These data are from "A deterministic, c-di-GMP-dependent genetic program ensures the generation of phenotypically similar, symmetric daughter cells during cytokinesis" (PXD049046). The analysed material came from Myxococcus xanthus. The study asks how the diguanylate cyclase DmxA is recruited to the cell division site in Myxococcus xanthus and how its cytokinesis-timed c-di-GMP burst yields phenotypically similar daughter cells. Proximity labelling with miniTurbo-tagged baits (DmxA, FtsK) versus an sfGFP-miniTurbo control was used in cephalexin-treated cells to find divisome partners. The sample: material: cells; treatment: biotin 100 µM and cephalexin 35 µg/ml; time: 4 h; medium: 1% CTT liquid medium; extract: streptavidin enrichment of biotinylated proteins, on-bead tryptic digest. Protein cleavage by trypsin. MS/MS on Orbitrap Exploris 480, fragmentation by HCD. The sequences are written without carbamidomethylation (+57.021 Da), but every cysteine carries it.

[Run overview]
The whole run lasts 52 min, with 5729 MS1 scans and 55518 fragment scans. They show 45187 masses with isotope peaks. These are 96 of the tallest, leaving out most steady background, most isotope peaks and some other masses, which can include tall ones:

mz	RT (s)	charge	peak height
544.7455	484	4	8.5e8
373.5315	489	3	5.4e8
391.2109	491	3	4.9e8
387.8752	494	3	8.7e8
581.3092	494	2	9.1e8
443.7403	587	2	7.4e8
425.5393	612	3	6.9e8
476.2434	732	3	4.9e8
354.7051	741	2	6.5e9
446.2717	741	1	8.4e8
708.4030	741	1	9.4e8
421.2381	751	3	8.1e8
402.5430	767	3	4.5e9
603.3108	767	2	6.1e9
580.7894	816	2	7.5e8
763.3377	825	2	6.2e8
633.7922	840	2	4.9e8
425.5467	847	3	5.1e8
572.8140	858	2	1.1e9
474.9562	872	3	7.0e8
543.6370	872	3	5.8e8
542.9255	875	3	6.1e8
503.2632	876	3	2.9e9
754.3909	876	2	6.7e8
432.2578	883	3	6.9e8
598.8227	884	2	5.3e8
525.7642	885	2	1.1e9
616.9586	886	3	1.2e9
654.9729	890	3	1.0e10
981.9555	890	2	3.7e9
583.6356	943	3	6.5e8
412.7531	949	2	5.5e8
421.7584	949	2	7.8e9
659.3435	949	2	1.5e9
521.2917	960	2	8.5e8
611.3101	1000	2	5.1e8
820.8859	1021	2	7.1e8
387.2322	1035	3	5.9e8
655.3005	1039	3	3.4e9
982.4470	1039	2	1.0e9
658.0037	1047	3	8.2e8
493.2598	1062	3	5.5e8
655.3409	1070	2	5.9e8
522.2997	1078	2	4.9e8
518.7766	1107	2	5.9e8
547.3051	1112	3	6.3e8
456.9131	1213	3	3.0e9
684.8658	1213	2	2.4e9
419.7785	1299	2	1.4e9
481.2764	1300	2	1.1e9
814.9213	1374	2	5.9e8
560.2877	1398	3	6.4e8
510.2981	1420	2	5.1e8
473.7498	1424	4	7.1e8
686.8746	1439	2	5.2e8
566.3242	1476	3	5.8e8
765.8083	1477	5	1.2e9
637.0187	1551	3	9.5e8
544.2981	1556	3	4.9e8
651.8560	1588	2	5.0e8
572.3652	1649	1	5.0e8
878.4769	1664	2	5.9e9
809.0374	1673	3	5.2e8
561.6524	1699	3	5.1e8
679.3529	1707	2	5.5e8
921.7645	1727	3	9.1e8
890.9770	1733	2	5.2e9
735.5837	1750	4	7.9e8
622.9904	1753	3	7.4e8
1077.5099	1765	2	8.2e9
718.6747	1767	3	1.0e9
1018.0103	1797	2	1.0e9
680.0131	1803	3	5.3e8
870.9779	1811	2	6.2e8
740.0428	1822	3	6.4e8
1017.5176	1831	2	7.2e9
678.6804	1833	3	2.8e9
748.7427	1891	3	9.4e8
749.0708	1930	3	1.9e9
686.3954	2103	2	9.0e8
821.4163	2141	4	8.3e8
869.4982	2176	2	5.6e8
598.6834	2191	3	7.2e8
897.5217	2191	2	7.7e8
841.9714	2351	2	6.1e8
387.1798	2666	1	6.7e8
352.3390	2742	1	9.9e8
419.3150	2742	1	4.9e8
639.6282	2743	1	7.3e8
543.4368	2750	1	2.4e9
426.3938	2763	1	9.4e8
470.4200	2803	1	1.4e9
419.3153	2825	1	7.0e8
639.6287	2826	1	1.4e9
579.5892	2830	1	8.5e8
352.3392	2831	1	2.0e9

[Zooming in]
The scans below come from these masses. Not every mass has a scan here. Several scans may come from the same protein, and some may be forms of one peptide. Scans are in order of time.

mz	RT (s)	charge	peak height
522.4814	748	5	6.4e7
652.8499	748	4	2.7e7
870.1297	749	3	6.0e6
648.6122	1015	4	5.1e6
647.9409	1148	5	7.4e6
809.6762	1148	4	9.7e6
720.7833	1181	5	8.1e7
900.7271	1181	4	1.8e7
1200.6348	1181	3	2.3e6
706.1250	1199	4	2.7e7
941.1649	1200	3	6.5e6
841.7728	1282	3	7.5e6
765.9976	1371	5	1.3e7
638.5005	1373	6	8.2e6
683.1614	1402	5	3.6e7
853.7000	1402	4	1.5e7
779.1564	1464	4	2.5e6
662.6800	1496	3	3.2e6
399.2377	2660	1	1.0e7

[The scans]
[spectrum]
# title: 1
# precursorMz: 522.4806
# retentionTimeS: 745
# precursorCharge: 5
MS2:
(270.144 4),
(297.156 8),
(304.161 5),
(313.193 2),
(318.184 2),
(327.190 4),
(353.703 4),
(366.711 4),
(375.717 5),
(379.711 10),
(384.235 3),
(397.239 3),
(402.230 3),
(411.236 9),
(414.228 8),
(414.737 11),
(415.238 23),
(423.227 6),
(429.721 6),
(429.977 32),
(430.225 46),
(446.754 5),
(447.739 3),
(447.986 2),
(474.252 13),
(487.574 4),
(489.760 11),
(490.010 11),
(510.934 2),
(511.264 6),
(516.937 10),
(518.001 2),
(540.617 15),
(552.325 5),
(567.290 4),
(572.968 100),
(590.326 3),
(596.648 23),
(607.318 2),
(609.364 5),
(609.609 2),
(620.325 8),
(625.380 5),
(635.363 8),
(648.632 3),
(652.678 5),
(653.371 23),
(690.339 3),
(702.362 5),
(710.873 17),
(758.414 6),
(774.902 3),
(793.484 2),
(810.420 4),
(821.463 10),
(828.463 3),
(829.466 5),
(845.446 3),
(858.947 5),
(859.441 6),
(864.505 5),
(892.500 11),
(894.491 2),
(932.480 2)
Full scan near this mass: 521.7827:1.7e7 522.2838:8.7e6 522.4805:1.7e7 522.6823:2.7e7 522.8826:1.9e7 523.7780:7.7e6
Matched peaks:
270.144	internal PAT
297.156	internal PAQ
304.161	y2+
318.184	b6-H2O++
327.190	b6++
366.711	b7-H2O++
375.717	b7++
384.235	b3+
402.230	b8-H2O++
411.236	b8++
446.754	b9++
474.252	y13+++
516.937	y14+++
540.617	y15+++
552.325	b5+
572.968	y16+++
596.648	y17+++
620.325	y18+++
625.380	a6+
635.363	b6-H2O+
652.678	y19+++
653.371	b6+
702.362	y13-NH3++
710.873	y13++
774.902	y14++
810.420	y15++
821.463	b8+
858.947	y16++
864.505	a9+
892.500	b9+
First choice: LNRPATPAAPAQPAGPRPNAAREER
Est. probability: 0.90
Source protein: Dihydrolipoyllysine-residue succinyltransferase component of 2-oxoglutarate dehydrogenase complex (sucB, Q1CZK2)

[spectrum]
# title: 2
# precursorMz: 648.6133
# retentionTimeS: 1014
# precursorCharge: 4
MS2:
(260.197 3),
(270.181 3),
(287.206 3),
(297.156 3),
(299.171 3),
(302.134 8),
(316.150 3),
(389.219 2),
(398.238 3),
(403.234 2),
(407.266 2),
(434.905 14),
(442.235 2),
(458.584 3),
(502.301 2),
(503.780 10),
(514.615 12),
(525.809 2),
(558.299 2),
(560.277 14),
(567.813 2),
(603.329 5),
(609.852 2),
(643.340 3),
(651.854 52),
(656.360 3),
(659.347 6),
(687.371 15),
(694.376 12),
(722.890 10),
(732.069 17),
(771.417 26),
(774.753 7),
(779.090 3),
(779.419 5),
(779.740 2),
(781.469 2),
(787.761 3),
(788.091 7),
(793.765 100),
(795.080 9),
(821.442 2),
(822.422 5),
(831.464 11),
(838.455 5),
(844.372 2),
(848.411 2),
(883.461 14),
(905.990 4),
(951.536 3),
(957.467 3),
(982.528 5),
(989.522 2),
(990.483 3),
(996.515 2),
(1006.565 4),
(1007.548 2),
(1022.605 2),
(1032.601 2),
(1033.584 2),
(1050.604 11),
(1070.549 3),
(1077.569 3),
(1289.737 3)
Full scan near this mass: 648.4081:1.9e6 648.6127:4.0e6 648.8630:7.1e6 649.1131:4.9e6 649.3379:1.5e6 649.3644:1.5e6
Matched peaks:
270.181	b3+
297.156	internal PAQ
299.171	internal LGQ
398.238	b4+
434.905	y13+++
458.584	y14+++
503.780	y10++
514.615	y16+++
525.809	b10++
567.813	y11++
603.329	y12++
609.852	b12++
643.340	y13-NH3++
651.854	y13++
656.360	y20+++
687.371	y14++
694.376	y21+++
722.890	y15++
732.069	y22+++
771.417	y16++
774.753	y23+++
781.469	b7+
793.765	y24+++
821.442	y8-NH3+
831.464	y25+++
838.455	y8+
905.990	b19++
989.522	y10-NH3+
1006.565	y10+
1022.605	a10+
1032.601	b10-H2O+
1033.584	b10-NH3+
1050.604	b10+
1289.737	b13+
First choice: VLGQLNRPATPAAPAQPAGPRPNAAR
Est. probability: 0.99
Source protein: Dihydrolipoyllysine-residue succinyltransferase component of 2-oxoglutarate dehydrogenase complex (sucB, Q1CZK2)

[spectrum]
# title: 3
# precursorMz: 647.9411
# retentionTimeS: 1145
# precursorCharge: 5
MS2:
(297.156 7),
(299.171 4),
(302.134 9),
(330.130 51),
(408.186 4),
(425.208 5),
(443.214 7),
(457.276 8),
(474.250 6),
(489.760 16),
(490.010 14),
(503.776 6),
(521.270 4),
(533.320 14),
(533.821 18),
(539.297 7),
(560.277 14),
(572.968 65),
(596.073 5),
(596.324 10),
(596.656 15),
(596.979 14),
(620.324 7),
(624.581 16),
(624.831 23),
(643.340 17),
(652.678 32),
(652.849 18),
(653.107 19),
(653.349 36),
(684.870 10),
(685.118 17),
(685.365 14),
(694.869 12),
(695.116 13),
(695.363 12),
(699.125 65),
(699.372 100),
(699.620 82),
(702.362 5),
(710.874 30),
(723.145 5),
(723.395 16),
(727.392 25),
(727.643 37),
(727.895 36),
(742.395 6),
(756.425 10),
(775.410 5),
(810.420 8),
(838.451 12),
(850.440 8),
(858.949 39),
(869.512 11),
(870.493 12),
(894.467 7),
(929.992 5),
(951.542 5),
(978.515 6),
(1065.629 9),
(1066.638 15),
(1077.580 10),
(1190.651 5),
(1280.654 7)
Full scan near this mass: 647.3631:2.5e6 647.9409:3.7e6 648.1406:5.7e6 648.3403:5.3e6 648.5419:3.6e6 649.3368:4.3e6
Relative to scan 1, the neutral mass is about 627.30 Da heavier. Recurring here: scan 1's y13++, y13+++, y15++, y16++, y16+++, y17+++, y18+++ and y19+++. Shifted by that mass: scan 1's b6+ to 1280.654 (b12+ here).
Matched peaks:
297.156	internal PAQ
299.171	internal LGQ
302.134	a3+
330.130	b3+
425.208	b4-H2O+
443.214	b4+
474.250	y13+++
572.968	y16+++
596.656	y17+++
620.324	y18+++
652.678	y19+++
653.349	y12-H2O++
702.362	y13-NH3++
710.874	y13++
742.395	y22+++
810.420	y15++
850.440	y16-NH3++
858.949	y16++
894.467	y17++
929.992	y18++
978.515	y19++
1280.654	b12+
First choice: DDVLGQLNRPATPAAPAQPAGPRPNAAREER
Est. probability: 0.90
Source protein: Dihydrolipoyllysine-residue succinyltransferase component of 2-oxoglutarate dehydrogenase complex (sucB, Q1CZK2)

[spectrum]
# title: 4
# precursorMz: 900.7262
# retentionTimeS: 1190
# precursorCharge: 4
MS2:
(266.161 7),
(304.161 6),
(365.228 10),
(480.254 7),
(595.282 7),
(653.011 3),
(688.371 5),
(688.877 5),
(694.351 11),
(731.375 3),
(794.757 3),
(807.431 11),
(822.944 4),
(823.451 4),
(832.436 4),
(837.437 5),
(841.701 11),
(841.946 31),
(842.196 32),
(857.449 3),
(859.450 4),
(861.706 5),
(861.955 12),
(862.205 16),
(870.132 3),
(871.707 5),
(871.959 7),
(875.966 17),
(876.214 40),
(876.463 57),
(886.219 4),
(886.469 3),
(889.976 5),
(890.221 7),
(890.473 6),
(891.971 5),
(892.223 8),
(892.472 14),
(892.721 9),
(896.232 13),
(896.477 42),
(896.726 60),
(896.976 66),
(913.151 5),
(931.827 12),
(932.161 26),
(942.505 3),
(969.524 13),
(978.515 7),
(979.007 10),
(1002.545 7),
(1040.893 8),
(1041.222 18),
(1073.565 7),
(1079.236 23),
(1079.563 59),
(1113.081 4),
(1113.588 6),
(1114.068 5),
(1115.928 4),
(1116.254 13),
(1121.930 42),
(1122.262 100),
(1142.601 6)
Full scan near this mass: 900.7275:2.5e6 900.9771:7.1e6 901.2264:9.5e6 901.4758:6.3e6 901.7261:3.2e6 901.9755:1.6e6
Compared with scan 3, the neutral mass is about 364.21 Da heavier. The peaks in common include scan 3's y19++. Moved by the same mass: scan 3's b3+ to 694.351 (b6+ here), b4+ to 807.431 (b7+ here).
Matched peaks:
304.161	y2+
365.228	b3+
480.254	b4+
595.282	b5+
688.371	b12++
688.877	b12++ isotope
694.351	b6+
731.375	y6+
807.431	b7+
822.944	b15++
823.451	b15++ isotope
832.436	y24+++
841.701	y32++++
841.946	y32++++ isotope
842.196	y32++++ 2nd isotope
870.132	y25+++
875.966	y33++++
876.214	y33++++ isotope
876.463	y33++++ 2nd isotope
896.232	p-H2O++++
896.477	p-NH3++++
896.726	p-NH3++++ isotope
896.976	p-NH3++++ 2nd isotope
931.827	y27+++
932.161	y27+++ isotope
942.505	b18++
969.524	y28+++
978.515	y19++
1002.545	y29+++
1040.893	y30+++
1041.222	y30+++ isotope
1079.236	y31+++
1079.563	y31+++ isotope
1113.081	y22++
1113.588	y22++ isotope
1121.930	y32+++
1122.262	y32+++ isotope
1142.601	b33+++
First choice: VHKDDVLGQLNRPATPAAPAQPAGPRPNAAREER
Est. probability: 0.90
Source protein: Dihydrolipoyllysine-residue succinyltransferase component of 2-oxoglutarate dehydrogenase complex (sucB, Q1CZK2)

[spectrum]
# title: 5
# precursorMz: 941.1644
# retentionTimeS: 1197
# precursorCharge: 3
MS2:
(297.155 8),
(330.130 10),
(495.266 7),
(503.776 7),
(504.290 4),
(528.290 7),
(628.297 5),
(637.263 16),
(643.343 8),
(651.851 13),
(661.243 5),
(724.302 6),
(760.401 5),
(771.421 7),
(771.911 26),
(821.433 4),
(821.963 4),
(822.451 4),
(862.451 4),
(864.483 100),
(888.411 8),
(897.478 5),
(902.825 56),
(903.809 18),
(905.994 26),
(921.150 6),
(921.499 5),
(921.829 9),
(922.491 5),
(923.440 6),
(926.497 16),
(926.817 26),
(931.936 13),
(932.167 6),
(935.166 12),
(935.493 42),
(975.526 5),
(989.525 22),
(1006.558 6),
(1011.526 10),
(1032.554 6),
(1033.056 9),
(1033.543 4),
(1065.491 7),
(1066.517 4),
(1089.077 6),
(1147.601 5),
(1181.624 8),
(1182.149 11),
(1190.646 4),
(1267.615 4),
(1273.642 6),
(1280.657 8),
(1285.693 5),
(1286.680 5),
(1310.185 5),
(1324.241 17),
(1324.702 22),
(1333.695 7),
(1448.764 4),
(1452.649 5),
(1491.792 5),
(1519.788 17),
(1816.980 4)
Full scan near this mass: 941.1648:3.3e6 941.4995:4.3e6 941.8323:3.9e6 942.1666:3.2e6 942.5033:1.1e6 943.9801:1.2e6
Relative to scan 2, the neutral mass is about 230.05 Da heavier. Recurring here: that scan's y10+, y10++, y13++ and y16++. Shifted by that mass: scan 2's b4+ to 628.297 (b6+ here), b7+ to 1011.526 (b9+ here), b10+ to 1280.657 (b12+ here), b13+ to 1519.788 (b15+ here).
Matched peaks:
297.155	internal PAQ
330.130	b3+
495.266	y10-NH3++
503.776	y10++
528.290	y5+
628.297	b6+
643.343	y13-NH3++
651.851	y13++
760.401	b15++
771.421	y16++
821.433	y8-NH3+
864.483	y26+++
897.478	y19-NH3++
902.825	y27+++
905.994	y19++
935.166	p-H2O+++
935.493	p-NH3+++
975.526	y20-NH3++
989.525	y10-NH3+
1006.558	y10+
1011.526	b9+
1032.554	y21-NH3++
1033.056	y21-NH3++ isotope
1089.077	y22-NH3++
1147.601	b23++
1181.624	y24-NH3++
1280.657	b12+
1285.693	y13-NH3+
1448.764	b14+
1491.792	a15+
1519.788	b15+
First choice: DDVLGQLNRPATPAAPAQPAGPRPNAAR
Est. probability: 0.90
Source protein: Dihydrolipoyllysine-residue succinyltransferase component of 2-oxoglutarate dehydrogenase complex (sucB, Q1CZK2)

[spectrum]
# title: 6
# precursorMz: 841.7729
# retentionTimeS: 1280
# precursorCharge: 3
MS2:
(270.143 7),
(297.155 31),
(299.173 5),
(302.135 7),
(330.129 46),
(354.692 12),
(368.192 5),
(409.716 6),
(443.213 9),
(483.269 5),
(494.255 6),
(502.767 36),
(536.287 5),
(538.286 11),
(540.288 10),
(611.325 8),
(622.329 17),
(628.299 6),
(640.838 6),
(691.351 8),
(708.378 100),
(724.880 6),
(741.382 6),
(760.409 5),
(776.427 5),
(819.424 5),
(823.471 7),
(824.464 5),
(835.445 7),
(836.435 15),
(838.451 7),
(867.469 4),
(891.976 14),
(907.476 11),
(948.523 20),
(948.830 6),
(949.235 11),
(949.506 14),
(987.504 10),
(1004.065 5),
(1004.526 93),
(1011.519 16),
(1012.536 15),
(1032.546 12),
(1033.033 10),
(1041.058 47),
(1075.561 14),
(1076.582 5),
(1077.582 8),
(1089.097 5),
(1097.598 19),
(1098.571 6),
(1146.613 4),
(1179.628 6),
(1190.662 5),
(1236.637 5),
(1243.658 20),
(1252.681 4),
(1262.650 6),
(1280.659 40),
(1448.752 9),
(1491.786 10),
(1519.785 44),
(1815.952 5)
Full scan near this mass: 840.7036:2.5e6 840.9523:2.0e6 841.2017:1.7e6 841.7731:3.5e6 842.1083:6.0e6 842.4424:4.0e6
Compared with scan 5, this peptide measures about 298.17 Da lighter. The peaks in common include scan 5's b3+, b6+, b9+, b12+, b14+, b15+ and b15++. Shifted by that mass, divided by the ion's charge: scan 5's y10+ to 708.378 (y7+ here), y10++ to 354.692 (y7++ here), y13++ to 502.767 (y10++ here), y16++ to 622.329 (y13++ here).
Matched peaks:
270.143	internal PAT
297.155	internal PAQ
299.173	internal LGQ
302.135	a3+
330.129	b3+
354.692	y7++
368.192	internal APAQ
443.213	b4+
483.269	y4+
494.255	y10-NH3++
502.767	y10++
536.287	internal PAAPAQ
538.286	y11++
540.288	y5+
611.325	y6+
622.329	y13++
628.299	b6+
640.838	b12++
691.351	y7-NH3+
708.378	y7+
724.880	b14++
741.382	b7+
760.409	b15++
819.424	y8-NH3+
835.445	b17-H2O++
836.435	y8+
891.976	y18++
907.476	y9+
948.523	y19++
987.504	y10-NH3+
1004.526	y10+
1011.519	b9+
1012.536	y20++
1032.546	y21-NH3++
1041.058	y21++
1075.561	y11+
1089.097	y22-NH3++
1097.598	y22++
1146.613	y12+
1179.628	b11+
1243.658	y13+
1262.650	b12-H2O+
1280.659	b12+
1448.752	b14+
1491.786	a15+
1519.785	b15+
1815.952	b18+
First choice: DDVLGQLNRPATPAAPAQPAGPRPN
Est. probability: 0.99
Source protein: Dihydrolipoyllysine-residue succinyltransferase component of 2-oxoglutarate dehydrogenase complex (sucB, Q1CZK2)

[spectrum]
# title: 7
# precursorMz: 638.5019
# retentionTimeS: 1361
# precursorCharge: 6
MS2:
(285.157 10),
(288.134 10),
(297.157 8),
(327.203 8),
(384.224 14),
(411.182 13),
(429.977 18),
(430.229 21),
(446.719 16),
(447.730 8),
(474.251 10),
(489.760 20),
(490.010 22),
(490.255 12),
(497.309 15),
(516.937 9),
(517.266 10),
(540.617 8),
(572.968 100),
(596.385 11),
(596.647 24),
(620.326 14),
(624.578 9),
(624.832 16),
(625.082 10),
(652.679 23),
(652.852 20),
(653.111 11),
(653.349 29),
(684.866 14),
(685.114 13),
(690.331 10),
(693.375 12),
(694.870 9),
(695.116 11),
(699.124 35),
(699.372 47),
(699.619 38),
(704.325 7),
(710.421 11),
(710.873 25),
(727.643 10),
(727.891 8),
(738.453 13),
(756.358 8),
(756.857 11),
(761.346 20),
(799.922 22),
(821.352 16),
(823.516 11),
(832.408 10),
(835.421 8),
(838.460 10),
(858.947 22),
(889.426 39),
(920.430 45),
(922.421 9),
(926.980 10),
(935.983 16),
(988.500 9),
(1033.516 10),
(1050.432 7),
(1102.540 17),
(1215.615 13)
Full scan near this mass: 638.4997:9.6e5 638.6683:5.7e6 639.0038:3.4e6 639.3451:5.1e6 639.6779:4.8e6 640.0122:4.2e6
Matched peaks:
297.157	internal PAQ
411.182	b5++
474.251	y13+++
516.937	y14+++
517.266	b7++
540.617	y15+++
572.968	y16+++
596.647	y17+++
620.326	y18+++
652.679	y19+++
710.873	y13++
858.947	y16++
920.430	b6+
926.980	b15-H2O++
935.983	b15++
1033.516	b7+
First choice: VHK(+226.08)DDVLGQLNRPATPAAPAQPAGPRPNAAREER
Est. probability: 0.40
Other possibilities: another sequence or form, probability 0.60
Source protein: Dihydrolipoyllysine-residue succinyltransferase component of 2-oxoglutarate dehydrogenase complex (sucB, Q1CZK2), if the peptide is right

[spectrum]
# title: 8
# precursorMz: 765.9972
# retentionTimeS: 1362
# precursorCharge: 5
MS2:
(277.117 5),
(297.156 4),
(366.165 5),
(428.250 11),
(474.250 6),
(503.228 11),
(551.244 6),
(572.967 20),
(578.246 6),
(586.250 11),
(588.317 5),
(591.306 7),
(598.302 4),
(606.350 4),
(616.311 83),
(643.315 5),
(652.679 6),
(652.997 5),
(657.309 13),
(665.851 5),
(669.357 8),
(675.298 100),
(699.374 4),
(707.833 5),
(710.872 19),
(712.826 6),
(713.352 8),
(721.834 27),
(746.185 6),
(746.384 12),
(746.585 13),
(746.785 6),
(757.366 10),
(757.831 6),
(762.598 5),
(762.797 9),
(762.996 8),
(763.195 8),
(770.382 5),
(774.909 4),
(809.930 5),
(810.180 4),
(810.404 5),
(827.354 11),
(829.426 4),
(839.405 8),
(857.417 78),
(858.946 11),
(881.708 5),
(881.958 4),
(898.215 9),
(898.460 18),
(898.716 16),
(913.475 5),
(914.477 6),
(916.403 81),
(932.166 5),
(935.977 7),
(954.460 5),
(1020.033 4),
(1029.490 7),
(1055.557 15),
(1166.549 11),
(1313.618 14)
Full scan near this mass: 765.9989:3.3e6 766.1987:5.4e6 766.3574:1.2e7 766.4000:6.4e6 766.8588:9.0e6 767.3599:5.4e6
Matched peaks:
474.250	y13+++
572.967	y16+++
591.306	b3+
643.315	y5-NH3+
652.679	y19+++
710.872	y13++
746.185	y33^5
746.384	y33^5 isotope
746.585	y33^5 2nd isotope
746.785	y33^5 3rd isotope
762.598	p-NH3^5
762.797	p-NH3^5 isotope
762.996	p-NH3^5 2nd isotope
763.195	p-NH3^5 3rd isotope
774.909	y14++
858.946	y16++
935.977	b15++
1020.033	b17++
1055.557	b18++
First choice: VHK(+226.08)DDVLGQLNRPATPAAPAQPAGPRPNAAREER
Est. probability: 0.35
Other possibilities: another sequence or form, probability 0.65
Source protein: Dihydrolipoyllysine-residue succinyltransferase component of 2-oxoglutarate dehydrogenase complex (sucB, Q1CZK2), if the peptide is right

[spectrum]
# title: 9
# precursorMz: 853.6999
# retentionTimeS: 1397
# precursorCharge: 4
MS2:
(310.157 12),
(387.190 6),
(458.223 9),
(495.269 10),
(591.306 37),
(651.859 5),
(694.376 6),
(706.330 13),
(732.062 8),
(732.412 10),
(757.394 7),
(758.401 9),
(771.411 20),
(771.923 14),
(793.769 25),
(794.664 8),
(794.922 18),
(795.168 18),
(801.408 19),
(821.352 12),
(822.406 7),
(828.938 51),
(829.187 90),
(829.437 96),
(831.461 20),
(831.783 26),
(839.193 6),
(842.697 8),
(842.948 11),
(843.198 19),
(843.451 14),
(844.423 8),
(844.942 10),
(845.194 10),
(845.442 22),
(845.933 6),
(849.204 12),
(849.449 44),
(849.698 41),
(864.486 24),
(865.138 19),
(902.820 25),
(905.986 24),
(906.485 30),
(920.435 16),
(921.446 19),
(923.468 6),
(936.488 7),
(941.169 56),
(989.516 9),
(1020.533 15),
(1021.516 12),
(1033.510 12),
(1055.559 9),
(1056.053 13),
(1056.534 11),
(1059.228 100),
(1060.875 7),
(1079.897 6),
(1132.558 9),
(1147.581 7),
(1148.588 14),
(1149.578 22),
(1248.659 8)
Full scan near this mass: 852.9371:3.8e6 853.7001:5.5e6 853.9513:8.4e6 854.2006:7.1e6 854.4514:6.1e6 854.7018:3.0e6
Matched peaks:
495.269	y10-NH3++
591.306	b3+
651.859	y13++
694.376	y21+++
706.330	b4+
732.062	y22+++
771.411	y16++
793.769	y24+++
794.664	y29++++
801.408	b12++
821.352	b5+
828.938	y30++++
829.187	y30++++ isotope
829.437	y30++++ 2nd isotope
831.461	y25+++
849.204	p-H2O++++
849.449	p-NH3++++
849.698	p-NH3++++ isotope
864.486	y26+++
902.820	y27+++
905.986	y19++
906.485	y19++ isotope
920.435	b6+
941.169	y28+++
989.516	y10-NH3+
1033.510	b7+
1055.559	b18++
1056.053	b18++ isotope
1059.228	y29+++
1079.897	b30+++
First choice: VHK(+226.08)DDVLGQLNRPATPAAPAQPAGPRPNAAR
Est. probability: 0.40
Other possibilities: another sequence or form, probability 0.60
Source protein: Dihydrolipoyllysine-residue succinyltransferase component of 2-oxoglutarate dehydrogenase complex (sucB, Q1CZK2), if the peptide is right

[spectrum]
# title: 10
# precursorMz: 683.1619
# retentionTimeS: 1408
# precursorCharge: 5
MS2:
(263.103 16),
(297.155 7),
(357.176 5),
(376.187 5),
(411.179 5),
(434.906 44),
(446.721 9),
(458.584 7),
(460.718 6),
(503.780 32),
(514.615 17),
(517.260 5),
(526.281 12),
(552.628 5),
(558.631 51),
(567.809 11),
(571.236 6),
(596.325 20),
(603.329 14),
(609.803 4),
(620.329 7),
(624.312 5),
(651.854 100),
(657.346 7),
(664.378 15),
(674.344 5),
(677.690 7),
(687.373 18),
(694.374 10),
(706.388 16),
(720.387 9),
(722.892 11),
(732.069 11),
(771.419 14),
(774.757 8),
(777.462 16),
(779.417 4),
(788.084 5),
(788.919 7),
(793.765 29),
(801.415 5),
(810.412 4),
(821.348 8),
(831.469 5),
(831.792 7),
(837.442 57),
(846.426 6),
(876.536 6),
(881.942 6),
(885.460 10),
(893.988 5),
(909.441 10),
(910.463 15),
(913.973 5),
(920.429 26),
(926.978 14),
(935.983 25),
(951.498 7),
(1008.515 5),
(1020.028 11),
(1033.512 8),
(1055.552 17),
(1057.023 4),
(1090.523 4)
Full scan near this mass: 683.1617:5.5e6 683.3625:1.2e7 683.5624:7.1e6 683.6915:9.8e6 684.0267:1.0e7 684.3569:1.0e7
Against scan 5, this peptide measures about 590.30 Da heavier. The peaks in common include that scan's y10++, y13++ and y16++. Shifted by that mass, divided by the ion's charge: that scan's b3+ to 920.429 (b6+ here), b15++ to 1055.552 (b18++ here).
Matched peaks:
297.155	internal PAQ
434.906	y13+++
458.584	y14+++
460.718	b6++
503.780	y10++
514.615	y16+++
517.260	b7++
567.809	y11++
603.329	y12++
609.803	b9++
651.854	y13++
687.373	y14++
694.374	y21+++
722.892	y15++
732.069	y22+++
771.419	y16++
774.757	y23+++
793.765	y24+++
801.415	b12++
885.460	b14++
920.429	b6+
926.978	b15-H2O++
935.983	b15++
1020.028	b17++
1033.512	b7+
1055.552	b18++
First choice: VHK(+226.08)DDVLGQLNRPATPAAPAQPAGPRPNAAR
Est. probability: 0.85
Other possibilities: another sequence or form, probability 0.15
Source protein: Dihydrolipoyllysine-residue succinyltransferase component of 2-oxoglutarate dehydrogenase complex (sucB, Q1CZK2)

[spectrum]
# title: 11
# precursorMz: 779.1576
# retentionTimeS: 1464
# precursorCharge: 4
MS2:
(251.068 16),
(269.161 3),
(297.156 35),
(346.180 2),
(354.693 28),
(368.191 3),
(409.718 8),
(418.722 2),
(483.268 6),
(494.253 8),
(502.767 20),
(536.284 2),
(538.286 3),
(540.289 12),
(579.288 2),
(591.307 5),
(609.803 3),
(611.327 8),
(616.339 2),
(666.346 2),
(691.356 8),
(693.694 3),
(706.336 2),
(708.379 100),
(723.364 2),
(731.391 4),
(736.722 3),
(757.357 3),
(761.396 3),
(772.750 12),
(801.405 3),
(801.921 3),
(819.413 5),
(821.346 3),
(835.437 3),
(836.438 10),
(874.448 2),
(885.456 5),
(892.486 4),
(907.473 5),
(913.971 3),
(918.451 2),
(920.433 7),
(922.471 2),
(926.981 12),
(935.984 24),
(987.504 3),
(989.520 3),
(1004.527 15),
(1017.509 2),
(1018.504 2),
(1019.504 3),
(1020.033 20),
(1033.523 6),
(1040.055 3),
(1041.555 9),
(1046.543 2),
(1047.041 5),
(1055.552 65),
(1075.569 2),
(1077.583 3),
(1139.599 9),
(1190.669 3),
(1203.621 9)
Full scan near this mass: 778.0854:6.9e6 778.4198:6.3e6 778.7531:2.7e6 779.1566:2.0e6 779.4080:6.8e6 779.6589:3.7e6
Against scan 10, the neutral mass is about 298.17 Da lighter. Recurring here: scan 10's b6+, b7+, b9++, b14++, b15++, b17++ and b18++. Shifted by that mass, divided by the ion's charge: scan 10's y10++ to 354.693 (y7++ here), y11++ to 418.722 (y8++ here), y13++ to 502.767 (y10++ here), y14++ to 538.286 (y11++ here).
Matched peaks:
297.156	internal PAQ
346.180	y7-NH3++
354.693	y7++
368.191	internal APAQ
418.722	y8++
483.268	y4+
494.253	y10-NH3++
502.767	y10++
536.284	internal PAAPAQ
538.286	y11++
540.289	y5+
591.307	b3+
609.803	b9++
611.327	y6+
666.346	b10++
691.356	y7-NH3+
706.336	b4+
708.379	y7+
723.364	b11++
819.413	y8-NH3+
836.438	y8+
885.456	b14++
907.473	y9+
920.433	b6+
926.981	b15-H2O++
935.984	b15++
987.504	y10-NH3+
1004.527	y10+
1020.033	b17++
1033.523	b7+
1046.543	b18-H2O++
1047.041	b18-NH3++
1055.552	b18++
1075.569	y11+
1139.599	b20++
1203.621	b21++
First choice: VHK(+226.08)DDVLGQLNRPATPAAPAQPAGPRPN
Est. probability: 0.90
Source protein: Dihydrolipoyllysine-residue succinyltransferase component of 2-oxoglutarate dehydrogenase complex (sucB, Q1CZK2)

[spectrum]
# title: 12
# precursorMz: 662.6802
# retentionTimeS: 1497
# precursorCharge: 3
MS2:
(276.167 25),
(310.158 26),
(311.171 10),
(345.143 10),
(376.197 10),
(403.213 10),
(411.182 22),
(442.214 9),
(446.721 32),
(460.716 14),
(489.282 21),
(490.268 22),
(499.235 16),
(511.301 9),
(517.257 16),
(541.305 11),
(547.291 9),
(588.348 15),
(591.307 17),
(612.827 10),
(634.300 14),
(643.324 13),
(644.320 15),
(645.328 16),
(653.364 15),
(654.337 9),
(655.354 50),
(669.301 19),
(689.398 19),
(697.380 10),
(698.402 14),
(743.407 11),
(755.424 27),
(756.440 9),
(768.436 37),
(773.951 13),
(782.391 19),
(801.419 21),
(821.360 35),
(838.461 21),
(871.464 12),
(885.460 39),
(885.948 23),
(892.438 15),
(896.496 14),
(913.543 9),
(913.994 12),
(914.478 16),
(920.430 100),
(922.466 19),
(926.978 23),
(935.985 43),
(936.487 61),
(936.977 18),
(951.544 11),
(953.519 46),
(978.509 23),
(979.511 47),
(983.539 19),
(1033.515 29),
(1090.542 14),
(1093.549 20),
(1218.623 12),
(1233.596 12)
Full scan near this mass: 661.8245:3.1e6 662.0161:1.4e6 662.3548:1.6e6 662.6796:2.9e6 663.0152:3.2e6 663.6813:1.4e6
Relative to scan 11, this peptide measures about 1127.58 Da lighter. Recurring here: that scan's b3+, b6+, b7+, b14++ and b15++.
Matched peaks:
411.182	b5++
460.716	b6++
517.257	b7++
541.305	y5+
591.307	b3+
655.354	y6+
768.436	y7+
801.419	b12++
821.360	b5+
885.460	b14++
892.438	a6+
896.496	y8+
920.430	b6+
926.978	b15-H2O++
935.985	b15++
936.487	y9-NH3+
953.519	y9+
1033.515	b7+
1090.542	b8+
First choice: VHK(+226.08)DDVLGQLNRPATP
Est. probability: 0.90
Source protein: Dihydrolipoyllysine-residue succinyltransferase component of 2-oxoglutarate dehydrogenase complex (sucB, Q1CZK2)

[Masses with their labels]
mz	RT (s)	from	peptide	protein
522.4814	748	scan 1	LNRPATPAAPAQPAGPRPNAAREER	sucB
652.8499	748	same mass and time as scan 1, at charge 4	LNRPATPAAPAQPAGPRPNAAREER	sucB
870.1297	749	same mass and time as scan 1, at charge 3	LNRPATPAAPAQPAGPRPNAAREER	sucB
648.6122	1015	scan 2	VLGQLNRPATPAAPAQPAGPRPNAAR	sucB
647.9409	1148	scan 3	DDVLGQLNRPATPAAPAQPAGPRPNAAREER	sucB
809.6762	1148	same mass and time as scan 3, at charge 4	DDVLGQLNRPATPAAPAQPAGPRPNAAREER	sucB
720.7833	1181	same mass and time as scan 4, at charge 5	VHKDDVLGQLNRPATPAAPAQPAGPRPNAAREER	sucB
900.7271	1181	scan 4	VHKDDVLGQLNRPATPAAPAQPAGPRPNAAREER	sucB
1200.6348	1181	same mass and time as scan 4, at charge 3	VHKDDVLGQLNRPATPAAPAQPAGPRPNAAREER	sucB
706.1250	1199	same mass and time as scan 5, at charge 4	DDVLGQLNRPATPAAPAQPAGPRPNAAR	sucB
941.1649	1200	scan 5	DDVLGQLNRPATPAAPAQPAGPRPNAAR	sucB
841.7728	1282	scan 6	DDVLGQLNRPATPAAPAQPAGPRPN	sucB
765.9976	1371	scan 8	VHK(+226.08)DDVLGQLNRPATPAAPAQPAGPRPNAAREER (only a guess)	sucB, if the peptide is right
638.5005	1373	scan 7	VHK(+226.08)DDVLGQLNRPATPAAPAQPAGPRPNAAREER (only a guess)	sucB, if the peptide is right
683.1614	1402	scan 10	VHK(+226.08)DDVLGQLNRPATPAAPAQPAGPRPNAAR	sucB
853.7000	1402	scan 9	VHK(+226.08)DDVLGQLNRPATPAAPAQPAGPRPNAAR (only a guess)	sucB, if the peptide is right
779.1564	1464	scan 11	VHK(+226.08)DDVLGQLNRPATPAAPAQPAGPRPN	sucB
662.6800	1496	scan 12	VHK(+226.08)DDVLGQLNRPATP	sucB
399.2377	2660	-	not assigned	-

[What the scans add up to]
- Scans 1, 2, 3, 4, 5, 6, 10, 11 and 12: 9 peptides of Dihydrolipoyllysine-residue succinyltransferase component of 2-oxoglutarate dehydrogenase complex (sucB, Q1CZK2). These scans cover residues 138-171 of its 398 residues. Scans 7, 8 and 9 may belong here too.